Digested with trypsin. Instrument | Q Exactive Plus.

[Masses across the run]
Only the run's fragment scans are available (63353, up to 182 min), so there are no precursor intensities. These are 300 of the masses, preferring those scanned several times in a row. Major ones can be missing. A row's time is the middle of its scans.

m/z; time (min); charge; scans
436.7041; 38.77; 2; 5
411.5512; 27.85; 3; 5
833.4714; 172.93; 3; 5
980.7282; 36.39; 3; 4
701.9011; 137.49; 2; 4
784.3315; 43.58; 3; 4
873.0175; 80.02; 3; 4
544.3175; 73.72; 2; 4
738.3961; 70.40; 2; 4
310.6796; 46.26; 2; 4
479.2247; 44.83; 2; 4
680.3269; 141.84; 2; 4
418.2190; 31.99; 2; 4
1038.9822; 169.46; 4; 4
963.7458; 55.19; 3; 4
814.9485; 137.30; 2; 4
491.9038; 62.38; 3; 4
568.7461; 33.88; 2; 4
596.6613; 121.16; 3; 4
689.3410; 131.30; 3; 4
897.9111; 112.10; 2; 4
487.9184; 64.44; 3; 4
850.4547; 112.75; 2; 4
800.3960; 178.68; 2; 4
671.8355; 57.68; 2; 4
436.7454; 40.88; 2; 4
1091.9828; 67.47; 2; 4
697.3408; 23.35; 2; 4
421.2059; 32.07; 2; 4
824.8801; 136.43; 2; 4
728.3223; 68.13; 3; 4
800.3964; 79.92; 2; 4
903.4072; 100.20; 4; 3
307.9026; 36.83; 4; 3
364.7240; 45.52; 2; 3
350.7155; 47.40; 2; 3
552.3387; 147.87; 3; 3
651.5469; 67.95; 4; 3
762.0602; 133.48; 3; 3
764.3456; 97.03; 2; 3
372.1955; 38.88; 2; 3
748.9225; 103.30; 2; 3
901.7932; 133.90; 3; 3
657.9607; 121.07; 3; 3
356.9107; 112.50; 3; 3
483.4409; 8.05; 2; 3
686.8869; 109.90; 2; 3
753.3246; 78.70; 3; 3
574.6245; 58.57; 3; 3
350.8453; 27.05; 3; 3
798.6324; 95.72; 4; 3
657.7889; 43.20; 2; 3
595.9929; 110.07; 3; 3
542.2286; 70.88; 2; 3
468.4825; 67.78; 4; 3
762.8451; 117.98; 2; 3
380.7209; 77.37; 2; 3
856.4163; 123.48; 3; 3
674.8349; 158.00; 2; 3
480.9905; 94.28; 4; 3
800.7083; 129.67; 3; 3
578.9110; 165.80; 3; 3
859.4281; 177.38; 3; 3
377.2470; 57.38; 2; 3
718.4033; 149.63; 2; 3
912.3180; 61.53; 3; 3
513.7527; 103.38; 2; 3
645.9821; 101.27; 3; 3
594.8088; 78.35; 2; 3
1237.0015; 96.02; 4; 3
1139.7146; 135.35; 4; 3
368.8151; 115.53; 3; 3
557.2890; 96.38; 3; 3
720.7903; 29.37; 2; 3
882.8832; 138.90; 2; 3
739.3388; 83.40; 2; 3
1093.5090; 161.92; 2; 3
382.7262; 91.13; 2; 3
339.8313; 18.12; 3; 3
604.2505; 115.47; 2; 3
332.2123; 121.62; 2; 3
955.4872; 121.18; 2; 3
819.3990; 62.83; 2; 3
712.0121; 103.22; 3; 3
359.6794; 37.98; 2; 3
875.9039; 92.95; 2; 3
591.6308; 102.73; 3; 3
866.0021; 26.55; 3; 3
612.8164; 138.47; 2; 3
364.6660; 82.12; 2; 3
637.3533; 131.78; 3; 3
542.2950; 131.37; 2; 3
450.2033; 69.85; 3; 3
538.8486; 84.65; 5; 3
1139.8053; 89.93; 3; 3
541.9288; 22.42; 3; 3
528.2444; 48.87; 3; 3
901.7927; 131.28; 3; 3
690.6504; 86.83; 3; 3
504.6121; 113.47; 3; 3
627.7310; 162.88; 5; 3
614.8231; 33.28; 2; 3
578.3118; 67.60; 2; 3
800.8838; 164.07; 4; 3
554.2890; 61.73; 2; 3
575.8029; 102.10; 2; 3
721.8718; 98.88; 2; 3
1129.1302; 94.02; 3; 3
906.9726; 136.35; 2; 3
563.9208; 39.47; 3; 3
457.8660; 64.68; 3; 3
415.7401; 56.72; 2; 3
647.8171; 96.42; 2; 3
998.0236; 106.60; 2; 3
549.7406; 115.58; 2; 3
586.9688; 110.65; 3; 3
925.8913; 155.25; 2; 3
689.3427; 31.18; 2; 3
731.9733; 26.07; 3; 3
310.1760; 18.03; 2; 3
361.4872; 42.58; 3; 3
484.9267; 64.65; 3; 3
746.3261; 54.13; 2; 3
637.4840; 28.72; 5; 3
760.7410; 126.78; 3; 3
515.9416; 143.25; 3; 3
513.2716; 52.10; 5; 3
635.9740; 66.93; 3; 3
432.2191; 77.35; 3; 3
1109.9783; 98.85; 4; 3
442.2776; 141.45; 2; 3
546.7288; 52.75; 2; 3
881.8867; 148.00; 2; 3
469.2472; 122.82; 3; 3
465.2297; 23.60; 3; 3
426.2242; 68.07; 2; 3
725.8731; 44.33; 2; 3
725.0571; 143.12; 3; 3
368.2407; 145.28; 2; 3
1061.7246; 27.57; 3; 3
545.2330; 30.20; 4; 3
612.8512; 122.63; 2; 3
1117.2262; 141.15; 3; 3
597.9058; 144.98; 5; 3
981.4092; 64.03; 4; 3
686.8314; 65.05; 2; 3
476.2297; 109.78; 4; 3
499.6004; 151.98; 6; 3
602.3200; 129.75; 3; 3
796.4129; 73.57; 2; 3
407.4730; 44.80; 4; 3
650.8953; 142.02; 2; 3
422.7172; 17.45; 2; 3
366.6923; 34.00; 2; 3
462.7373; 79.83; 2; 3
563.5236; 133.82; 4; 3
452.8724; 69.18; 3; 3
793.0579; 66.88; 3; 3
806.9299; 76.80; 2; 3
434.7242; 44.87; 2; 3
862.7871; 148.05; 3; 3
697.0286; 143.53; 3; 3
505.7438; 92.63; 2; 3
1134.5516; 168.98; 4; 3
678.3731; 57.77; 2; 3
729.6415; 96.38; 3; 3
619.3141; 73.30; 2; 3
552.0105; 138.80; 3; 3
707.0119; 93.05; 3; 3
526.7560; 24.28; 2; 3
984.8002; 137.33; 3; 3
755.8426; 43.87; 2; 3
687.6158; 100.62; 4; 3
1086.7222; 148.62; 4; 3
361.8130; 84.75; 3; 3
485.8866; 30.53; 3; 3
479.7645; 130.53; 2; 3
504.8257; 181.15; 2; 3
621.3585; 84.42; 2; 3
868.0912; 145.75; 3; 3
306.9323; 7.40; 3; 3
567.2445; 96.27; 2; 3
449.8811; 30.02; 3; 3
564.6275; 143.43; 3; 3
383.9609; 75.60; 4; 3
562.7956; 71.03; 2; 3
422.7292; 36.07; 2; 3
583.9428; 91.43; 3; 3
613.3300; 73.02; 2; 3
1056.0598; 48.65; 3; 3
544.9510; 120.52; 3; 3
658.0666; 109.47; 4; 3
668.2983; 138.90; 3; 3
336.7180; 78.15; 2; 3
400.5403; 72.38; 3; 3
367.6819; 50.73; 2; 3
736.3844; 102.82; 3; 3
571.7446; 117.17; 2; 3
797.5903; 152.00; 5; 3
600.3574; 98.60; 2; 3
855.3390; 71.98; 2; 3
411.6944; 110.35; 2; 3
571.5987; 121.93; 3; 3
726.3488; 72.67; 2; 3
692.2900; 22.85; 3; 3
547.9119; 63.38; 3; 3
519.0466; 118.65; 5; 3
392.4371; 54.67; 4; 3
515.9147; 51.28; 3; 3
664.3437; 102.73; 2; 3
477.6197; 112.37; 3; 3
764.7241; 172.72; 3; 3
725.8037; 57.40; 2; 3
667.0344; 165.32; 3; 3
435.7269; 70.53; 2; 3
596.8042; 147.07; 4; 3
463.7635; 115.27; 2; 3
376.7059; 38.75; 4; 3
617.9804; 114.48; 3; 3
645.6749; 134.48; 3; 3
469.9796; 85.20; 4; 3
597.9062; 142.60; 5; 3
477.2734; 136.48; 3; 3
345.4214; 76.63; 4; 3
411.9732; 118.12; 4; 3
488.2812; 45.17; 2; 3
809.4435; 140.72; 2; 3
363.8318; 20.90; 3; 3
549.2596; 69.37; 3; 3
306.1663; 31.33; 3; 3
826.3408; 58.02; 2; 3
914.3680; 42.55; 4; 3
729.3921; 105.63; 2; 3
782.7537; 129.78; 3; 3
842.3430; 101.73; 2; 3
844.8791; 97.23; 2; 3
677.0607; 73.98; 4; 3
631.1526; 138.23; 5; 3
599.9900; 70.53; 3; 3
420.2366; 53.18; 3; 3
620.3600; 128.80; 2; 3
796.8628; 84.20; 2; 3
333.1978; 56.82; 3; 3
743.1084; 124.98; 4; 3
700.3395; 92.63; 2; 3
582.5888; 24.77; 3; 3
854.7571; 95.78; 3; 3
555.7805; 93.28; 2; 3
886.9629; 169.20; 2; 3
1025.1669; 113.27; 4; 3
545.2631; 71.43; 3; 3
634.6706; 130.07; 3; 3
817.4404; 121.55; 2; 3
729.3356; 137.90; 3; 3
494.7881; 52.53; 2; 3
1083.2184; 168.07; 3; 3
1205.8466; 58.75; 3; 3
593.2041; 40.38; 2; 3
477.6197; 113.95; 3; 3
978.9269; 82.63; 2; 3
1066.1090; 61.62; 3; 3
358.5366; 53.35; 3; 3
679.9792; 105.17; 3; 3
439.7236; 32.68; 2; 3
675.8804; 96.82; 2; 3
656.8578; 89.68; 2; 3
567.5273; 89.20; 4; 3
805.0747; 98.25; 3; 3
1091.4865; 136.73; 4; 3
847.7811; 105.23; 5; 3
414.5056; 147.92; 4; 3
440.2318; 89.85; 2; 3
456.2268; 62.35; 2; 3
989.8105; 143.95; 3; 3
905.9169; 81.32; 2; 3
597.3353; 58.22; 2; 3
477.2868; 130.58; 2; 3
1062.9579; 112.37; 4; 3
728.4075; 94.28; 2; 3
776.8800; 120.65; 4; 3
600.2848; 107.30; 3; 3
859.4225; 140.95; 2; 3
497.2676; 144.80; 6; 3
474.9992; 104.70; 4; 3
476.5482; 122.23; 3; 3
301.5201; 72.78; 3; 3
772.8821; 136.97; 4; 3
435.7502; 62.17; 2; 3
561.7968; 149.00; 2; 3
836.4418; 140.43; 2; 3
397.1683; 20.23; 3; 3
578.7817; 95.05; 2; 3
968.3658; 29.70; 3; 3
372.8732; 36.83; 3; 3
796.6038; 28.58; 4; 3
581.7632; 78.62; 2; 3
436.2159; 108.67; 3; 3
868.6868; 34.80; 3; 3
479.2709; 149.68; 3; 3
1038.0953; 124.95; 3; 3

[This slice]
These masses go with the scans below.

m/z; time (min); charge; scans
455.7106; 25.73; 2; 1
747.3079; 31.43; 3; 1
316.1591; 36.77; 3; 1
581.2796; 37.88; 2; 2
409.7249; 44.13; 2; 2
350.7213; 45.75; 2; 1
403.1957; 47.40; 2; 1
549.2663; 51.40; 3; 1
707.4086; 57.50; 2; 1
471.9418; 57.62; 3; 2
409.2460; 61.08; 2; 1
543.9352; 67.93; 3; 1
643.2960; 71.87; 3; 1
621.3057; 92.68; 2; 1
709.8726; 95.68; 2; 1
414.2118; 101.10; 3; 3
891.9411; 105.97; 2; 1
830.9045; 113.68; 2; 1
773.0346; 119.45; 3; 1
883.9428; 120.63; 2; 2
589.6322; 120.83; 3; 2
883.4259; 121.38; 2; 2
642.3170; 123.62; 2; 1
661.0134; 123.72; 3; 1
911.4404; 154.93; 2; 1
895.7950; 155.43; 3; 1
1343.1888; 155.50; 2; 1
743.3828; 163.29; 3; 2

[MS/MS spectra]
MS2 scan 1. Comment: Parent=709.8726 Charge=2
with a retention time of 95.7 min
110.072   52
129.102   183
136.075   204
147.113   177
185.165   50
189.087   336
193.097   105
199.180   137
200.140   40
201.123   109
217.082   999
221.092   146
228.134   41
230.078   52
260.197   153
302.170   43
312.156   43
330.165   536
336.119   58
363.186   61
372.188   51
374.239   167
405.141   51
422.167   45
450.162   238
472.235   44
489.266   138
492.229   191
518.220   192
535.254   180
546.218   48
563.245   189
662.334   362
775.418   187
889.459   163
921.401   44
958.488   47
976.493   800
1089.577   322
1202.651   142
Sequence: SELISNIGIETDK, near certain
Labelled peaks: 129.10 y(1)-H2O | 147.11 y(1) | 189.09 a(2) | 200.14 internal NI-CO | 201.12 internal IS | 217.08 b(2) | 228.13 internal NI | 302.17 a(3) | 312.16 b(3)-H2O | 330.17 b(3) | 363.19 y(3) | 372.19 internal SNIG | 492.23 y(4) | 662.33 y(6) | 775.42 y(7) | 889.46 y(8) | 958.49 y(9)-H2O | 976.49 y(9) | 1089.58 y(10) | 1202.65 y(11)

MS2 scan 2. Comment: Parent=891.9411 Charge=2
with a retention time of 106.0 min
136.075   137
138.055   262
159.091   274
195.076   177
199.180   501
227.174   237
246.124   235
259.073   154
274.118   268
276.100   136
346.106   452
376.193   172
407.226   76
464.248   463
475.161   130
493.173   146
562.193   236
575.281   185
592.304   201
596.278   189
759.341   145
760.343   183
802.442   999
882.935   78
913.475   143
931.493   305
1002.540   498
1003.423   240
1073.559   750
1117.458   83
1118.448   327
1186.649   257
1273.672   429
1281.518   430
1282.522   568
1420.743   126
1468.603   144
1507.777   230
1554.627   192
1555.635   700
Sequence: QM[Oxidation]SFSLAAEPIQGPYK, near certain
Labelled peaks: 136.08 immonium Y | 259.07 b(2)-NH3 | 276.10 b(2) | 346.11 b(3)-NH3 | 407.23 y(3) | 464.25 y(4) | 493.17 b(4)-NH3 | 575.28 y(5)-NH3 | 592.30 y(5) | 802.44 y(7) | 882.94 prec-H2O(2+) | 913.48 y(8)-H2O | 931.49 y(8) | 1073.56 y(10) | 1186.65 y(11) | 1273.67 y(12) | 1420.74 y(13) | 1507.78 y(14)

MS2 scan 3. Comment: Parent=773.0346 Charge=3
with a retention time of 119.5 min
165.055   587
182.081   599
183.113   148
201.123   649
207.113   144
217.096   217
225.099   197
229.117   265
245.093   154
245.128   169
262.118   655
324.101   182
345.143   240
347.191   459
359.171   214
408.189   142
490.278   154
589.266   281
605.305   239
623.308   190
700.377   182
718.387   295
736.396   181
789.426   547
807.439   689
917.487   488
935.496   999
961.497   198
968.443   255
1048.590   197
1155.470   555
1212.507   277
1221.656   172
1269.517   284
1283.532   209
Sequence: EVLGHSIAQLNAENDHPFYY, near certain
Labelled peaks: 182.08 y(1) | 201.12 a(2) | 225.10 internal HS | 229.12 b(2) | 245.13 internal PF | 345.14 y(2) | 408.19 internal PFY | 589.27 y(4) | 605.31 b(6)-H2O | 623.31 b(6) | 718.39 b(7)-H2O | 736.40 b(7) | 789.43 b(8)-H2O | 807.44 b(8) | 917.49 b(9)-H2O | 935.50 b(9) | 1048.59 b(10) | 1155.47 y(9) | 1269.52 y(10)

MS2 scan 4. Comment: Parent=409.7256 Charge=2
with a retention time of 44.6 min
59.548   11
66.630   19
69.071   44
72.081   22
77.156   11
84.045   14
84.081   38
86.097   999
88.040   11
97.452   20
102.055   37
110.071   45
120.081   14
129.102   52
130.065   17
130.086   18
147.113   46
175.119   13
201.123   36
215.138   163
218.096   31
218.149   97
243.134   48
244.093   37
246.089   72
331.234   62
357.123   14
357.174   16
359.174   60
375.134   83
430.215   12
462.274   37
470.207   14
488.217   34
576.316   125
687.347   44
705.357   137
Sequence: IENMIAK, near certain
Labelled peaks: 84.05 immonium E-H2O | 84.08 immonium K-NH3 | 86.10 immonium L/I | 102.06 immonium E | 129.10 y(1)-H2O | 130.09 y(1)-NH3 | 147.11 y(1) | 201.12 y(2)-NH3 | 215.14 a(2) | 218.10 internal NM-CO | 218.15 y(2) | 243.13 b(2) | 244.09 internal EN | 246.09 internal NM | 331.23 y(3) | 357.12 internal ENM-H2O | 357.17 b(3) | 359.17 internal NMI | 375.13 internal ENM | 462.27 y(4) | 470.21 b(4)-H2O | 488.22 b(4) | 576.32 y(5) | 687.35 y(6)-H2O | 705.36 y(6)

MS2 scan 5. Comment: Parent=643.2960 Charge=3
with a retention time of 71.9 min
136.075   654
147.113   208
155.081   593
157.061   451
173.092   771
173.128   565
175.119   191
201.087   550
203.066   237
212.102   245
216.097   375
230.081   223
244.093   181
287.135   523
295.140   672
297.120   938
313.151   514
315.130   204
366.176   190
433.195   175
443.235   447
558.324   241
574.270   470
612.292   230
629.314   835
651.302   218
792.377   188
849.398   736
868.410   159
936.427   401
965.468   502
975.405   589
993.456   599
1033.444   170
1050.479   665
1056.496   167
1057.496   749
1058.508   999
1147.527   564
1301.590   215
Sequence: AENPTNPGPGGSGYWRPGN, near certain
Labelled peaks: 136.08 immonium Y | 155.08 internal PG | 173.09 a(2) | 201.09 b(2) | 212.10 internal NP | 216.10 internal TN | 244.09 internal EN | 287.14 y(3) | 295.14 internal NPT-H2O | 297.12 b(3)-H2O | 313.15 internal NPT | 315.13 b(3) | 366.18 internal NPGP | 443.24 y(4) | 574.27 y(11)(2+) | 612.29 y(5)-NH3 | 629.31 y(5) | 651.30 y(13)(2+) | 792.38 y(6) | 849.40 y(7) | 936.43 y(8) | 975.41 b(11)-NH3 | 993.46 y(9) | 1033.44 y(10)-NH3 | 1050.48 y(10) | 1147.53 y(11) | 1301.59 y(13)

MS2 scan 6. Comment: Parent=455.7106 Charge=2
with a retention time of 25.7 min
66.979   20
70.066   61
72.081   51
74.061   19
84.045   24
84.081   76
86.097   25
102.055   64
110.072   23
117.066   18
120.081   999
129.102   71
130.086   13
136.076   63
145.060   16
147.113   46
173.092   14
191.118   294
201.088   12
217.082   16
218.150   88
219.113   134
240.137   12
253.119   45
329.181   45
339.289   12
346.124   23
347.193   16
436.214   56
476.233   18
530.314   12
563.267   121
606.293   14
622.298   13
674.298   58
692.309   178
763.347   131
Sequence: FAESEEAK, near certain
Labelled peaks: 84.05 immonium E-H2O | 84.08 immonium K-NH3 | 102.06 immonium E | 120.08 immonium F | 129.10 y(1)-H2O | 130.09 y(1)-NH3 | 147.11 y(1) | 173.09 internal AE-CO | 191.12 a(2) | 201.09 internal AE | 217.08 internal ES | 218.15 y(2) | 219.11 b(2) | 329.18 y(3)-H2O | 346.12 internal ESE | 347.19 y(3) | 476.23 y(4) | 563.27 y(5) | 674.30 y(6)-H2O | 692.31 y(6) | 763.35 y(7)

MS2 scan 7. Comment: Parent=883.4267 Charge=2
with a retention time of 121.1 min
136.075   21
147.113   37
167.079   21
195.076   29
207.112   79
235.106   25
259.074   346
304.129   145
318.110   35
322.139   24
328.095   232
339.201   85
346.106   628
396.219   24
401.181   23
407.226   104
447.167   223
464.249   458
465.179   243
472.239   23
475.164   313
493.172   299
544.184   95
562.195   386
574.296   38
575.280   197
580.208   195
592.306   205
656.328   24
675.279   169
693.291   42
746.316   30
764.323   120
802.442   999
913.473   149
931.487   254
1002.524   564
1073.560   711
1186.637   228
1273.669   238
Against scan 2, the neutral mass is about 17.03 Da lighter. Shared peaks include that scan's y(3), y(4), y(5), y(7), y(8), y(10), y(11) and y(12). Shifted by that mass: that scan's b(2) to 259.07.
Sequence: [Gln->pyro-Glu]-QM[Oxidation]SFSLAAEPIQGPYK, near certain
Labelled peaks: 136.08 immonium Y | 147.11 y(1) | 195.08 b(2)-CH4SO | 207.11 internal SF-CO | 235.11 internal SF | 259.07 b(2) | 304.13 internal SFS-H2O | 318.11 a(3) | 322.14 internal SFS | 328.10 b(3)-H2O | 339.20 internal PIQ | 346.11 b(3) | 407.23 y(3) | 464.25 y(4) | 465.18 a(4) | 475.16 b(4)-H2O | 493.17 b(4) | 562.20 b(5)-H2O | 575.28 y(5)-NH3 | 580.21 b(5) | 592.31 y(5) | 675.28 b(6)-H2O | 693.29 b(6) | 746.32 b(7)-H2O | 764.32 b(7) | 802.44 y(7) | 913.47 y(8)-H2O | 931.49 y(8) | 1002.52 y(9) | 1073.56 y(10) | 1186.64 y(11) | 1273.67 y(12)

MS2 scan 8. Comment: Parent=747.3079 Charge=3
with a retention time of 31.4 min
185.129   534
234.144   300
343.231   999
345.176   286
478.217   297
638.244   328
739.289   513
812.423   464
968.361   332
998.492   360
Sequence: KITPENEADC[Carbamidomethyl]NDNTC[Carbamidomethyl]DESK, very likely
Labelled peaks: 234.14 y(2) | 343.23 b(3) | 345.18 y(3)-H2O | 478.22 y(4) | 638.24 y(5) | 739.29 y(6) | 812.42 b(7) | 968.36 y(8) | 998.49 b(9)

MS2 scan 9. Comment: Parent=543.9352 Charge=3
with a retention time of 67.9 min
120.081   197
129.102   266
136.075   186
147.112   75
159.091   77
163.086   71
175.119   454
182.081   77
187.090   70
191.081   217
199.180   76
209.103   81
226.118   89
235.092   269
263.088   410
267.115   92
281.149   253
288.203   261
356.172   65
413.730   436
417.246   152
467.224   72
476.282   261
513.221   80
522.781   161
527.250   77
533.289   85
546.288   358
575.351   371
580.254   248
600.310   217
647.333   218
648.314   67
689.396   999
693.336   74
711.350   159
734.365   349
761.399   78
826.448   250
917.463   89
Sequence: EVHTMLGQSTEEIR, near certain
Labelled peaks: 175.12 y(1) | 288.20 y(2) | 417.25 y(3) | 467.22 b(4) | 546.29 y(4) | 580.25 b(5)-H2O | 647.33 y(5) | 693.34 b(6)-H2O | 711.35 b(6) | 734.37 y(6)

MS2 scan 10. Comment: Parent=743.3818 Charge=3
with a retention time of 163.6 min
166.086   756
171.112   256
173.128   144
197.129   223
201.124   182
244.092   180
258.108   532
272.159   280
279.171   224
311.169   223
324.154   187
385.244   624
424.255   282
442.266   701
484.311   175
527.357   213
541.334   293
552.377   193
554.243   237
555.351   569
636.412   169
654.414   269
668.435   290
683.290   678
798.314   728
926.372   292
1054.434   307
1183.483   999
Sequence: GIISALLVPPETEEDQQELF, very likely
Labelled peaks: 166.09 y(1) | 171.11 b(2) | 272.16 internal ISA | 279.17 y(2) | 324.15 internal PPE | 385.24 internal IISA | 424.26 b(5)-H2O | 442.27 b(5) | 527.36 a(6) | 554.24 internal PPETE | 555.35 b(6) | 668.44 b(7) | 683.29 internal PPETEE

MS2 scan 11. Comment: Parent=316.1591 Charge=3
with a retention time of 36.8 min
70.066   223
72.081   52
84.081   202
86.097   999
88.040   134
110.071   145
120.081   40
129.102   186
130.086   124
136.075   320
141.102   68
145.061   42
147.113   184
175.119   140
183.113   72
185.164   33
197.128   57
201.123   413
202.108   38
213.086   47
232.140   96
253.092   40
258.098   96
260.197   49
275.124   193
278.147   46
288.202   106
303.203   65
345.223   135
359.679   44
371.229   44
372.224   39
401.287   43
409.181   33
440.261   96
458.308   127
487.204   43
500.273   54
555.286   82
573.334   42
Sequence: DLYDHGVK, near certain
Labelled peaks: 72.08 immonium V | 84.08 immonium K-NH3 | 86.10 immonium L/I | 88.04 a(1) | 110.07 immonium H | 129.10 y(1)-H2O | 130.09 y(1)-NH3 | 136.08 immonium Y | 147.11 y(1) | 201.12 a(2) | 253.09 internal DH | 278.15 y(5)(2+) | 303.20 y(3) | 359.68 y(6)(2+) | 409.18 internal DHGV | 440.26 y(4) | 555.29 y(5)
Probably co-isolated: HHPDILGR/3 at m/z 315.51, with 175.12 y(1) | 232.14 y(2) | 275.12 b(2) | 345.22 y(3) | 458.31 y(4) | 487.20 b(4) | 573.33 y(5)

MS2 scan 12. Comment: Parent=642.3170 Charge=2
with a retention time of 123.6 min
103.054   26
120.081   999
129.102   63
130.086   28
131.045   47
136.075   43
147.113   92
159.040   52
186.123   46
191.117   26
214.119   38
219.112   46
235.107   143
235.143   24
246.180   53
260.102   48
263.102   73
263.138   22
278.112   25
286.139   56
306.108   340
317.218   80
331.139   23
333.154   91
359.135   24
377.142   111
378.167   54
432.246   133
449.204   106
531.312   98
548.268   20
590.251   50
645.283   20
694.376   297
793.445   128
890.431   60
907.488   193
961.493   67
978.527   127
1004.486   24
Sequence: [Carbamyl]-DFANVYVDAVK, very likely
Labelled peaks: 120.08 immonium F | 129.10 y(1)-H2O | 130.09 y(1)-NH3 | 131.05 a(1) | 136.08 immonium Y | 147.11 y(1) | 159.04 b(1) | 186.12 internal NV-CO | 191.12 internal FA-CO | 214.12 internal NV | 219.11 internal FA | 235.14 internal VY-CO | 246.18 y(2) | 263.14 internal VY | 278.11 a(2) | 286.14 internal VDA | 306.11 b(2) | 317.22 y(3) | 333.15 internal FAN | 359.14 b(3)-H2O | 377.14 b(3) | 378.17 internal YVD | 432.25 y(4) | 449.20 internal YVDA | 531.31 y(5) | 590.25 b(5) | 694.38 y(6) | 793.45 y(7) | 907.49 y(8) | 961.49 y(9)-NH3 | 978.53 y(9)

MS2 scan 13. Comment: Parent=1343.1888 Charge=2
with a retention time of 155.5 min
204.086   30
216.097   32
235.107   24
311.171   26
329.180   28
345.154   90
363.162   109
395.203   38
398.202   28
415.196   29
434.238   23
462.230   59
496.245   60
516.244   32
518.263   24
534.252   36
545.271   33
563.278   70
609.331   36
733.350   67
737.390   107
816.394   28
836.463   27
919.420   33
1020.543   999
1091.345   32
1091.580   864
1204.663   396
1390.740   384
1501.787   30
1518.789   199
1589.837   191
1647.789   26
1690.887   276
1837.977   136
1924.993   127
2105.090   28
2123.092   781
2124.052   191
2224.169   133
Sequence: FSQVTPTSFTAQWIAPSVQLTGYR, near certain
Labelled peaks: 216.10 internal SQ | 235.11 b(2) | 311.17 internal QVT-H2O | 329.18 internal QVT | 345.15 b(3)-H2O | 363.16 b(3) | 395.20 y(3) | 434.24 a(4) | 462.23 b(4) | 496.25 y(4) | 534.25 internal PTSFT | 545.27 b(5)-H2O | 563.28 b(5) | 609.33 y(5) | 737.39 y(6) | 836.46 y(7) | 1020.54 y(9) | 1091.58 y(10) | 1204.66 y(11) | 1390.74 y(12) | 1501.79 y(13)-NH3 | 1518.79 y(13) | 1589.84 y(14) | 1647.79 b(15)-H2O | 1690.89 y(15) | 1837.98 y(16) | 1924.99 y(17) | 2105.09 y(19)-H2O | 2123.09 y(19) | 2224.17 y(20)

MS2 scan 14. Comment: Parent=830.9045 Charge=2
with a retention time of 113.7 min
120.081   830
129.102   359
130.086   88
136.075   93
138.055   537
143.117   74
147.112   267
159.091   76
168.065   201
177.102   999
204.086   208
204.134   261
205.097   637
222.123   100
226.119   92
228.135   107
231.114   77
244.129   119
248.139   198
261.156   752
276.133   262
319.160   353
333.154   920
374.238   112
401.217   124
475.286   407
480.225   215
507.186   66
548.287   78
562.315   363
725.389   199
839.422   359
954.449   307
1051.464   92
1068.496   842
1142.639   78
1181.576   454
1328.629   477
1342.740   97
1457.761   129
Sequence: GFQFLNDNYSTINK, near certain
Labelled peaks: 120.08 immonium F | 129.10 y(1)-H2O | 130.09 y(1)-NH3 | 136.08 immonium Y | 147.11 y(1) | 177.10 a(2) | 205.10 b(2) | 228.14 internal LN | 244.13 y(2)-NH3 | 248.14 internal FQ-CO | 261.16 y(2) | 276.13 internal FQ | 333.15 b(3) | 374.24 y(3) | 475.29 y(4) | 480.23 b(4) | 562.32 y(5) | 725.39 y(6) | 839.42 y(7) | 954.45 y(8) | 1051.46 y(9)-NH3 | 1068.50 y(9) | 1181.58 y(10) | 1328.63 y(11)

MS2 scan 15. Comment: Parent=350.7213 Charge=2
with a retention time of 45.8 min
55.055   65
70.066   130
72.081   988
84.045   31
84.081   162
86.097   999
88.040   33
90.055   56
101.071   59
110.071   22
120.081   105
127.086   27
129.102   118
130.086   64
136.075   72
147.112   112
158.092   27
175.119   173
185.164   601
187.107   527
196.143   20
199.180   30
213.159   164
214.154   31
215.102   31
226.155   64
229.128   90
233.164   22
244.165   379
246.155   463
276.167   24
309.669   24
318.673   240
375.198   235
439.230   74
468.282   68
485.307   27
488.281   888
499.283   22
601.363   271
Sequence: no peptide assigned

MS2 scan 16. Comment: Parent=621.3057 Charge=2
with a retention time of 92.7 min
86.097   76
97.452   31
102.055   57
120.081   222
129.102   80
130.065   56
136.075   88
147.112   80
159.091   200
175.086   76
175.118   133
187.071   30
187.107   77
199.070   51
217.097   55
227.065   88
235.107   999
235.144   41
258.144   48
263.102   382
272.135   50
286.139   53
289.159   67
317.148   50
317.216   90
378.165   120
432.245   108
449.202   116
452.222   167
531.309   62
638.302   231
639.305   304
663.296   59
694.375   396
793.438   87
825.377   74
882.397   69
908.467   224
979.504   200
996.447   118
Compared with scan 12, this peptide measures about 42.02 Da lighter. Recurring here: scan 12's y(1), y(3), y(4), y(5), y(6) and y(7).
Sequence: DFAN[Deamidated]VYVDAVK, near certain
Labelled peaks: 120.08 immonium F | 129.10 y(1)-H2O | 136.08 immonium Y | 147.11 y(1) | 187.07 internal AN[Deamidated] | 235.11 a(2) | 263.10 b(2) | 286.14 internal AN[Deamidated]V | 317.22 y(3) | 378.17 internal N[Deamidated]VY | 432.25 y(4) | 449.20 internal AN[Deamidated]VY | 531.31 y(5) | 694.38 y(6) | 793.44 y(7) | 908.47 y(8) | 979.50 y(9)

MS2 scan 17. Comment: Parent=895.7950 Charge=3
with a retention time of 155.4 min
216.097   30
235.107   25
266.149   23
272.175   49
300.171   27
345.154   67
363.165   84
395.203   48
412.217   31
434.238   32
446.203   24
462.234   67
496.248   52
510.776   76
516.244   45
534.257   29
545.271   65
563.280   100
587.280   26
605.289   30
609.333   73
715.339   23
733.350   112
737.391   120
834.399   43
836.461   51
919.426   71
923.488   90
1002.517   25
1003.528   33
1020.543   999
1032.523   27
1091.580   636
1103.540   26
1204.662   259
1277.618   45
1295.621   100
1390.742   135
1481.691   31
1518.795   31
Same neutral mass as scan 13, in a different charge state and at about the same time. The peaks in common include scan 13's y(5), y(6), y(7), y(9), y(10), y(11), y(12) and y(13).
Sequence: FSQVTPTSFTAQWIAPSVQLTGYR, near certain
Labelled peaks: 216.10 internal SQ | 235.11 b(2) | 272.18 internal WI-CO | 300.17 internal WI | 345.15 b(3)-H2O | 363.17 b(3) | 395.20 y(3) | 412.22 internal PSVQ | 434.24 a(4) | 462.23 b(4) | 496.25 y(4) | 510.78 y(9)(2+) | 534.26 internal PTSFT | 545.27 b(5)-H2O | 563.28 b(5) | 605.29 internal PTSFTA | 609.33 y(5) | 737.39 y(6) | 836.46 y(7) | 923.49 y(8) | 1020.54 y(9) | 1091.58 y(10) | 1204.66 y(11) | 1277.62 b(12)-H2O | 1295.62 b(12) | 1390.74 y(12) | 1481.69 b(13) | 1518.80 y(13)

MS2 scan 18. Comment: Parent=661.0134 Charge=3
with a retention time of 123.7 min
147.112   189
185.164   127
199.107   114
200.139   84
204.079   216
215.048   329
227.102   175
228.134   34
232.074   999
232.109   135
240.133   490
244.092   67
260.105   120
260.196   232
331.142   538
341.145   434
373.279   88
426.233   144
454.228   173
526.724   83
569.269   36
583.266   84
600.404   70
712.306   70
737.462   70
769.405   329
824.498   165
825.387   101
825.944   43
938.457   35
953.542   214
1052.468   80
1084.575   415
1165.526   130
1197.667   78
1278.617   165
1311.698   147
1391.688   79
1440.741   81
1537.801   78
Sequence: AC[Carbamidomethyl]VIPENIMESHNIILK, near certain
Labelled peaks: 147.11 y(1) | 199.11 internal PE-CO | 200.14 internal NI-CO | 204.08 a(2) | 227.10 internal PE | 228.13 internal NI | 232.07 b(2) | 232.11 internal C[Carbamidomethyl]V-CO | 244.09 internal EN | 260.11 internal C[Carbamidomethyl]V | 260.20 y(2) | 331.14 b(3) | 341.15 internal PEN | 373.28 y(3) | 454.23 internal IPEN | 600.40 y(5) | 737.46 y(6) | 769.41 y(13)(2+) | 824.50 y(7) | 825.94 y(14)(2+) | 953.54 y(8) | 1084.58 y(9) | 1197.67 y(10) | 1311.70 y(11) | 1440.74 y(12) | 1537.80 y(13)

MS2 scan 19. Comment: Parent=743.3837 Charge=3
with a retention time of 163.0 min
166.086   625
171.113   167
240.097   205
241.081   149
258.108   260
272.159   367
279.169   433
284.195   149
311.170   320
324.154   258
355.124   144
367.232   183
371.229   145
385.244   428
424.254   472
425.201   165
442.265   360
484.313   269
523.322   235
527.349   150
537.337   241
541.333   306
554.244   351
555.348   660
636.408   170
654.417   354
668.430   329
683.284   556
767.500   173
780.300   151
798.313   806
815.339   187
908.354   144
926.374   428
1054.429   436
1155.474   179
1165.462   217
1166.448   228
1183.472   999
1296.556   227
The same precursor as scan 10. Recurring here: that scan's b(2), b(5), b(6), b(7), y(1) and y(2).
Sequence: GIISALLVPPETEEDQQELF, very likely
Labelled peaks: 166.09 y(1) | 171.11 b(2) | 272.16 internal ISA | 279.17 y(2) | 284.20 b(3) | 324.15 internal PPE | 371.23 b(4) | 385.24 internal IISA | 424.25 b(5)-H2O | 425.20 internal PPET | 442.27 b(5) | 537.34 b(6)-H2O | 554.24 internal PPETE | 555.35 b(6) | 668.43 b(7) | 683.28 internal PPETEE | 767.50 b(8)

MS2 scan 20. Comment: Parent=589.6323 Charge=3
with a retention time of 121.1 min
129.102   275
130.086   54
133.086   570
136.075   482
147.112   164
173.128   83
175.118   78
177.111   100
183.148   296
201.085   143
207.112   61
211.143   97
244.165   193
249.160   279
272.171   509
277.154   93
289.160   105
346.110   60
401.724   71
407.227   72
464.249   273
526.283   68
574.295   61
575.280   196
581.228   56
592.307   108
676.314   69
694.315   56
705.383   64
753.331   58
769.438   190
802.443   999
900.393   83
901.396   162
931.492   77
Relative to scan 2, this peptide measures about 15.99 Da lighter. The peaks in common include scan 2's y(3), y(4), y(5), y(7) and y(8).
Sequence: QMSFSLAAEPIQGPYK, near certain
Labelled peaks: 129.10 y(1)-H2O | 130.09 y(1)-NH3 | 136.08 immonium Y | 147.11 y(1) | 183.15 internal PI-CO | 201.09 internal AE | 211.14 internal PI | 401.72 y(7)(2+) | 407.23 y(3) | 464.25 y(4) | 575.28 y(5)-NH3 | 581.23 b(5) | 592.31 y(5) | 676.31 b(6)-H2O | 694.32 b(6) | 705.38 y(6) | 802.44 y(7) | 931.49 y(8)

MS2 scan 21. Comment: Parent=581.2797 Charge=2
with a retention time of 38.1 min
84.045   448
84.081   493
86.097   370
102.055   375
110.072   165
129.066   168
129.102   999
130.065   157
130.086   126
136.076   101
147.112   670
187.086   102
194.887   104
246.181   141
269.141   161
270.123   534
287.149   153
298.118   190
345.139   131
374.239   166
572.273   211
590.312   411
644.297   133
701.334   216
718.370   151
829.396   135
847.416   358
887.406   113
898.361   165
Sequence: QWEQSEQVK, near certain
Labelled peaks: 84.05 immonium E-H2O | 84.08 immonium K-NH3 | 102.06 immonium E | 129.10 y(1)-H2O | 130.09 y(1)-NH3 | 147.11 y(1) | 246.18 y(2) | 287.15 a(2) | 298.12 b(2)-NH3 | 345.14 internal EQS | 374.24 y(3) | 572.27 prec-H2O(2+) | 590.31 y(5) | 718.37 y(6) | 829.40 y(7)-H2O | 847.42 y(7) | 898.36 b(7)-H2O

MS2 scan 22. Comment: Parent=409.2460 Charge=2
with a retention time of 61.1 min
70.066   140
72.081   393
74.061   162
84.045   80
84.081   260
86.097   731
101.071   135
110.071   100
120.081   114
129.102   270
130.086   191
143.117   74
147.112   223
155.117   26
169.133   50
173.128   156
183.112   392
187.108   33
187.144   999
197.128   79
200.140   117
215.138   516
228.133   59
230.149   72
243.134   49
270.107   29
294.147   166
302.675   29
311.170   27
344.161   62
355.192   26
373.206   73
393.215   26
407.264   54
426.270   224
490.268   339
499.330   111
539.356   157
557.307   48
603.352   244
Sequence: TLLPVM[Oxidation]K, near certain
Labelled peaks: 70.07 immonium P | 72.08 immonium V | 74.06 a(1) | 84.08 immonium K-NH3 | 86.10 immonium L/I | 129.10 y(1)-H2O | 130.09 y(1)-NH3 | 147.11 y(1) | 187.14 a(2) | 197.13 b(2)-H2O | 215.14 b(2) | 230.15 y(2)-CH4SO | 294.15 y(2) | 344.16 internal PVM[Oxidation] | 393.22 y(3) | 407.26 b(4)-H2O | 426.27 y(4)-CH4SO | 490.27 y(4) | 539.36 y(5)-CH4SO | 603.35 y(5)

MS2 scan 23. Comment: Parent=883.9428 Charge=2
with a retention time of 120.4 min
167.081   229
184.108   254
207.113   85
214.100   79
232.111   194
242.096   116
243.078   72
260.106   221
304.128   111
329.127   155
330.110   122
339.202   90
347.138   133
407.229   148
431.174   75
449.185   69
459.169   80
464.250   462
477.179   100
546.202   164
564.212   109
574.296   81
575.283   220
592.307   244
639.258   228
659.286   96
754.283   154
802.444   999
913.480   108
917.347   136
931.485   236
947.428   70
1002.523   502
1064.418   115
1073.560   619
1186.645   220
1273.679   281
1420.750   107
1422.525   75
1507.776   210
The same neutral mass as scan 20, in a different charge state. Shared peaks include scan 20's y(3), y(4), y(5), y(7) and y(8).
Sequence: QMSFSLAAEPIQGPYK, near certain
Labelled peaks: 232.11 a(2) | 242.10 b(2)-H2O | 243.08 b(2)-NH3 | 260.11 b(2) | 329.13 b(3)-H2O | 330.11 b(3)-NH3 | 339.20 internal PIQ | 347.14 b(3) | 407.23 y(3) | 464.25 y(4) | 477.18 b(4)-NH3 | 564.21 b(5)-NH3 | 575.28 y(5)-NH3 | 592.31 y(5) | 802.44 y(7) | 913.48 y(8)-H2O | 931.49 y(8) | 947.43 b(9)-H2O | 1002.52 y(9) | 1073.56 y(10) | 1186.65 y(11) | 1273.68 y(12) | 1420.75 y(13) | 1507.78 y(14)

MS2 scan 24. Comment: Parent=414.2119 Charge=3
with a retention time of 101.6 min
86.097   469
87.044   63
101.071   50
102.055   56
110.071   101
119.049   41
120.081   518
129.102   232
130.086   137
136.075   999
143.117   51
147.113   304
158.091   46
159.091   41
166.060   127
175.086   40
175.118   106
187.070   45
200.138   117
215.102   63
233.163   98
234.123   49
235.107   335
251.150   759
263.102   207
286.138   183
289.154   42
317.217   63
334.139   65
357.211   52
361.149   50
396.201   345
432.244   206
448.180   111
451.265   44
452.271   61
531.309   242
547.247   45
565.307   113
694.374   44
Against scan 16, the neutral mass is about 0.98 Da lighter. Shared peaks include scan 16's b(2), y(1), y(3), y(4), y(5) and y(6).
Sequence: DFANVYVDAVK, near certain
Labelled peaks: 120.08 immonium F | 129.10 y(1)-H2O | 130.09 y(1)-NH3 | 136.08 immonium Y | 147.11 y(1) | 187.07 internal DA | 215.10 internal VD | 235.11 a(2) | 263.10 b(2) | 286.14 internal VDA | 317.22 y(3) | 334.14 b(3) | 432.24 y(4) | 448.18 b(4) | 531.31 y(5) | 547.25 b(5) | 694.37 y(6)

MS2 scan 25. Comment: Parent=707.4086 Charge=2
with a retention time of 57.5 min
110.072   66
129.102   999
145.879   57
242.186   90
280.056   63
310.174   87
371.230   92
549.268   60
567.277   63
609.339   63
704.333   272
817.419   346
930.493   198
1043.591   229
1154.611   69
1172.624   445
Sequence: IKELIIHQEYK, near certain
Labelled peaks: 110.07 immonium H | 129.10 y(1)-H2O | 242.19 b(2) | 310.17 y(2) | 371.23 b(3) | 549.27 y(4)-H2O | 567.28 y(4) | 704.33 y(5) | 817.42 y(6) | 930.49 y(7) | 1043.59 y(8) | 1154.61 y(9)-H2O | 1172.62 y(9)

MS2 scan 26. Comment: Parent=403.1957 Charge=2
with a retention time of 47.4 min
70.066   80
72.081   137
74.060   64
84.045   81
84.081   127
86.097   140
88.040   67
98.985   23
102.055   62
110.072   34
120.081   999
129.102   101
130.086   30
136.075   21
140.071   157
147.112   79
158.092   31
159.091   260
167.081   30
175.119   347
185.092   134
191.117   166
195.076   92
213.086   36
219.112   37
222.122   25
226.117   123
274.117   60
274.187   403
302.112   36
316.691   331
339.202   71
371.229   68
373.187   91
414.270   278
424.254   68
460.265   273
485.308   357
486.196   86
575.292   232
Sequence: unknown

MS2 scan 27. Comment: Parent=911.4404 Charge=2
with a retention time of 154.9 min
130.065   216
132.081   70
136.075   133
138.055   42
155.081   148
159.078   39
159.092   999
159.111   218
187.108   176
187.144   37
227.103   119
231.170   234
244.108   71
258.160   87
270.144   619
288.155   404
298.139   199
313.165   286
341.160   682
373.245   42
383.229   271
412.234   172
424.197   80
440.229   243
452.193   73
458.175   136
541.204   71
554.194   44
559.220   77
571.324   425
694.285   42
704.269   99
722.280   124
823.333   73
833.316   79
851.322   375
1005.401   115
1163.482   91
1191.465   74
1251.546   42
Sequence: SVTLPEAC[Carbamidomethyl]TYEPGWVL, likely
Labelled peaks: 136.08 immonium Y | 155.08 internal PG | 159.09 immonium W | 159.11 a(2) | 187.11 b(2) | 227.10 internal PE | 231.17 y(2) | 244.11 internal GW | 270.14 b(3)-H2O | 288.16 b(3) | 298.14 internal PEA | 341.16 internal PGW | 383.23 b(4)-H2O | 440.23 internal PGWV | 554.19 internal C[Carbamidomethyl]TYE | 559.22 internal PEAC[Carbamidomethyl]T | 571.32 y(5) | 722.28 internal PEAC[Carbamidomethyl]TY | 1251.55 b(11)

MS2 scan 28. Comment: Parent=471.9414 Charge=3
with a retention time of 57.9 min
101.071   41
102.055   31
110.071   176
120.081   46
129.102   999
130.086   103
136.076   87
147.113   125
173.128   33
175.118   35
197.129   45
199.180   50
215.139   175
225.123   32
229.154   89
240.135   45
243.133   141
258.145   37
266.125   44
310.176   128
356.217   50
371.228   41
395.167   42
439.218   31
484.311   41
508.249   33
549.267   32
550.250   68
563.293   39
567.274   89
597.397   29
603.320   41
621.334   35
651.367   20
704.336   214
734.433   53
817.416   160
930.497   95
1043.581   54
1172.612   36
Same neutral mass as scan 25, at another charge and at about the same time. Recurring here: that scan's b(3), y(2), y(4), y(5), y(6), y(7), y(8) and y(9).
Sequence: IKELIIHQEYK, near certain
Labelled peaks: 101.07 immonium Q | 102.06 immonium E | 110.07 immonium H | 129.10 y(1)-H2O | 130.09 y(1)-NH3 | 136.08 immonium Y | 147.11 y(1) | 215.14 internal EL-CO | 225.12 internal EL-H2O | 240.14 internal KE-H2O | 243.13 internal EL | 258.15 internal KE | 266.13 internal HQ | 310.18 y(2) | 356.22 internal ELI | 371.23 b(3) | 395.17 internal HQE | 439.22 y(3) | 484.31 b(4) | 508.25 internal IHQE | 549.27 y(4)-H2O | 550.25 y(4)-NH3 | 567.27 y(4) | 597.40 b(5) | 704.34 y(5) | 817.42 y(6) | 930.50 y(7) | 1043.58 y(8) | 1172.61 y(9)

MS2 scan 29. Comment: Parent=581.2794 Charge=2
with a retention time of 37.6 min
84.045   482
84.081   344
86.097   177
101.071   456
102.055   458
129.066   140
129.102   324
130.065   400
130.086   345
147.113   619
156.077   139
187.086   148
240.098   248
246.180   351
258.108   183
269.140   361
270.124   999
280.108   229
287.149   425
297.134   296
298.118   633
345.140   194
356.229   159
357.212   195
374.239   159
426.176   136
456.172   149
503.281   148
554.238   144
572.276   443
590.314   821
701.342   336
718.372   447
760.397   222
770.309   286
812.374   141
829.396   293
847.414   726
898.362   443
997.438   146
Same precursor as scan 21. Shared peaks include scan 21's y(1), y(2), y(3), y(5), y(6) and y(7).
Sequence: QWEQSEQVK, near certain
Labelled peaks: 84.05 immonium E-H2O | 84.08 immonium K-NH3 | 101.07 a(1) | 102.06 immonium E | 129.10 y(1)-H2O | 130.09 y(1)-NH3 | 147.11 y(1) | 240.10 internal EQ-H2O | 246.18 y(2) | 258.11 internal EQ | 287.15 a(2) | 297.13 b(2)-H2O | 298.12 b(2)-NH3 | 345.14 internal EQS | 356.23 y(3)-H2O | 357.21 y(3)-NH3 | 374.24 y(3) | 426.18 b(3)-H2O | 503.28 y(4) | 554.24 b(4)-H2O | 572.28 prec-H2O(2+) | 590.31 y(5) | 701.34 y(6)-NH3 | 718.37 y(6) | 770.31 b(6)-H2O | 829.40 y(7)-H2O | 847.41 y(7) | 898.36 b(7)-H2O | 997.44 b(8)-H2O

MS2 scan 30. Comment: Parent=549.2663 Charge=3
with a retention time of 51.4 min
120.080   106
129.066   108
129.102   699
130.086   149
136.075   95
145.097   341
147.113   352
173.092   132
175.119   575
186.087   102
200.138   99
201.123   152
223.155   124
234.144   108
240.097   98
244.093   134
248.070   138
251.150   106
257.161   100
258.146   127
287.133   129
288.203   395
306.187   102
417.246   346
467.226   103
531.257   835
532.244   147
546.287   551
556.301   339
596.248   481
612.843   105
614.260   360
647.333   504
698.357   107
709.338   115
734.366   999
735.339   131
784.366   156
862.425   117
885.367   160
Against scan 9, this peptide measures about 15.99 Da heavier. The peaks in common include scan 9's b(4), y(1), y(2), y(3), y(4), y(5) and y(6).
Sequence: EVHTM[Oxidation]LGQSTEEIR, near certain
Labelled peaks: 175.12 y(1) | 186.09 internal GQ | 201.12 a(2) | 288.20 y(2) | 417.25 y(3) | 467.23 b(4) | 546.29 y(4) | 596.25 b(5)-H2O | 614.26 b(5) | 647.33 y(5) | 709.34 y(12)(2+) | 734.37 y(6) | 784.37 b(7) | 862.43 y(7)

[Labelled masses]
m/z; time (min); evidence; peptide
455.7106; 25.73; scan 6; FAESEEAK
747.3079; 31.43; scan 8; KITPENEADC[Carbamidomethyl]NDNTC[Carbamidomethyl]DESK
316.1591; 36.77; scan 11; DLYDHGVK
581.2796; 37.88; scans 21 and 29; QWEQSEQVK
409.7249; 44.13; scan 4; IENMIAK
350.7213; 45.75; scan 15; unassigned
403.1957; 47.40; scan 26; unassigned
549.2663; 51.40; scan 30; EVHTM[Oxidation]LGQSTEEIR
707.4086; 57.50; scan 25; IKELIIHQEYK
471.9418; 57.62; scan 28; IKELIIHQEYK
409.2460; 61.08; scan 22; TLLPVM[Oxidation]K
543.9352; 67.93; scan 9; EVHTMLGQSTEEIR
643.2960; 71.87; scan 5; AENPTNPGPGGSGYWRPGN
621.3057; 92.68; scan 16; DFAN[Deamidated]VYVDAVK
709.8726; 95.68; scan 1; SELISNIGIETDK
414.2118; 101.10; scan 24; DFANVYVDAVK
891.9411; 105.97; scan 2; QM[Oxidation]SFSLAAEPIQGPYK
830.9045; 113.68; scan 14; GFQFLNDNYSTINK
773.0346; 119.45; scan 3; EVLGHSIAQLNAENDHPFYY
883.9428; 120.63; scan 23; QMSFSLAAEPIQGPYK
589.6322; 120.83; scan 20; QMSFSLAAEPIQGPYK
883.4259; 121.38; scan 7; [Gln->pyro-Glu]-QM[Oxidation]SFSLAAEPIQGPYK
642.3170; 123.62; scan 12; [Carbamyl]-DFANVYVDAVK
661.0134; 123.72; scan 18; AC[Carbamidomethyl]VIPENIMESHNIILK
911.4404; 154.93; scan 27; SVTLPEAC[Carbamidomethyl]TYEPGWVL (uncertain)
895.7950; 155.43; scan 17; FSQVTPTSFTAQWIAPSVQLTGYR
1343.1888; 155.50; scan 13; FSQVTPTSFTAQWIAPSVQLTGYR
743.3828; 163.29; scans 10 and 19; GIISALLVPPETEEDQQELF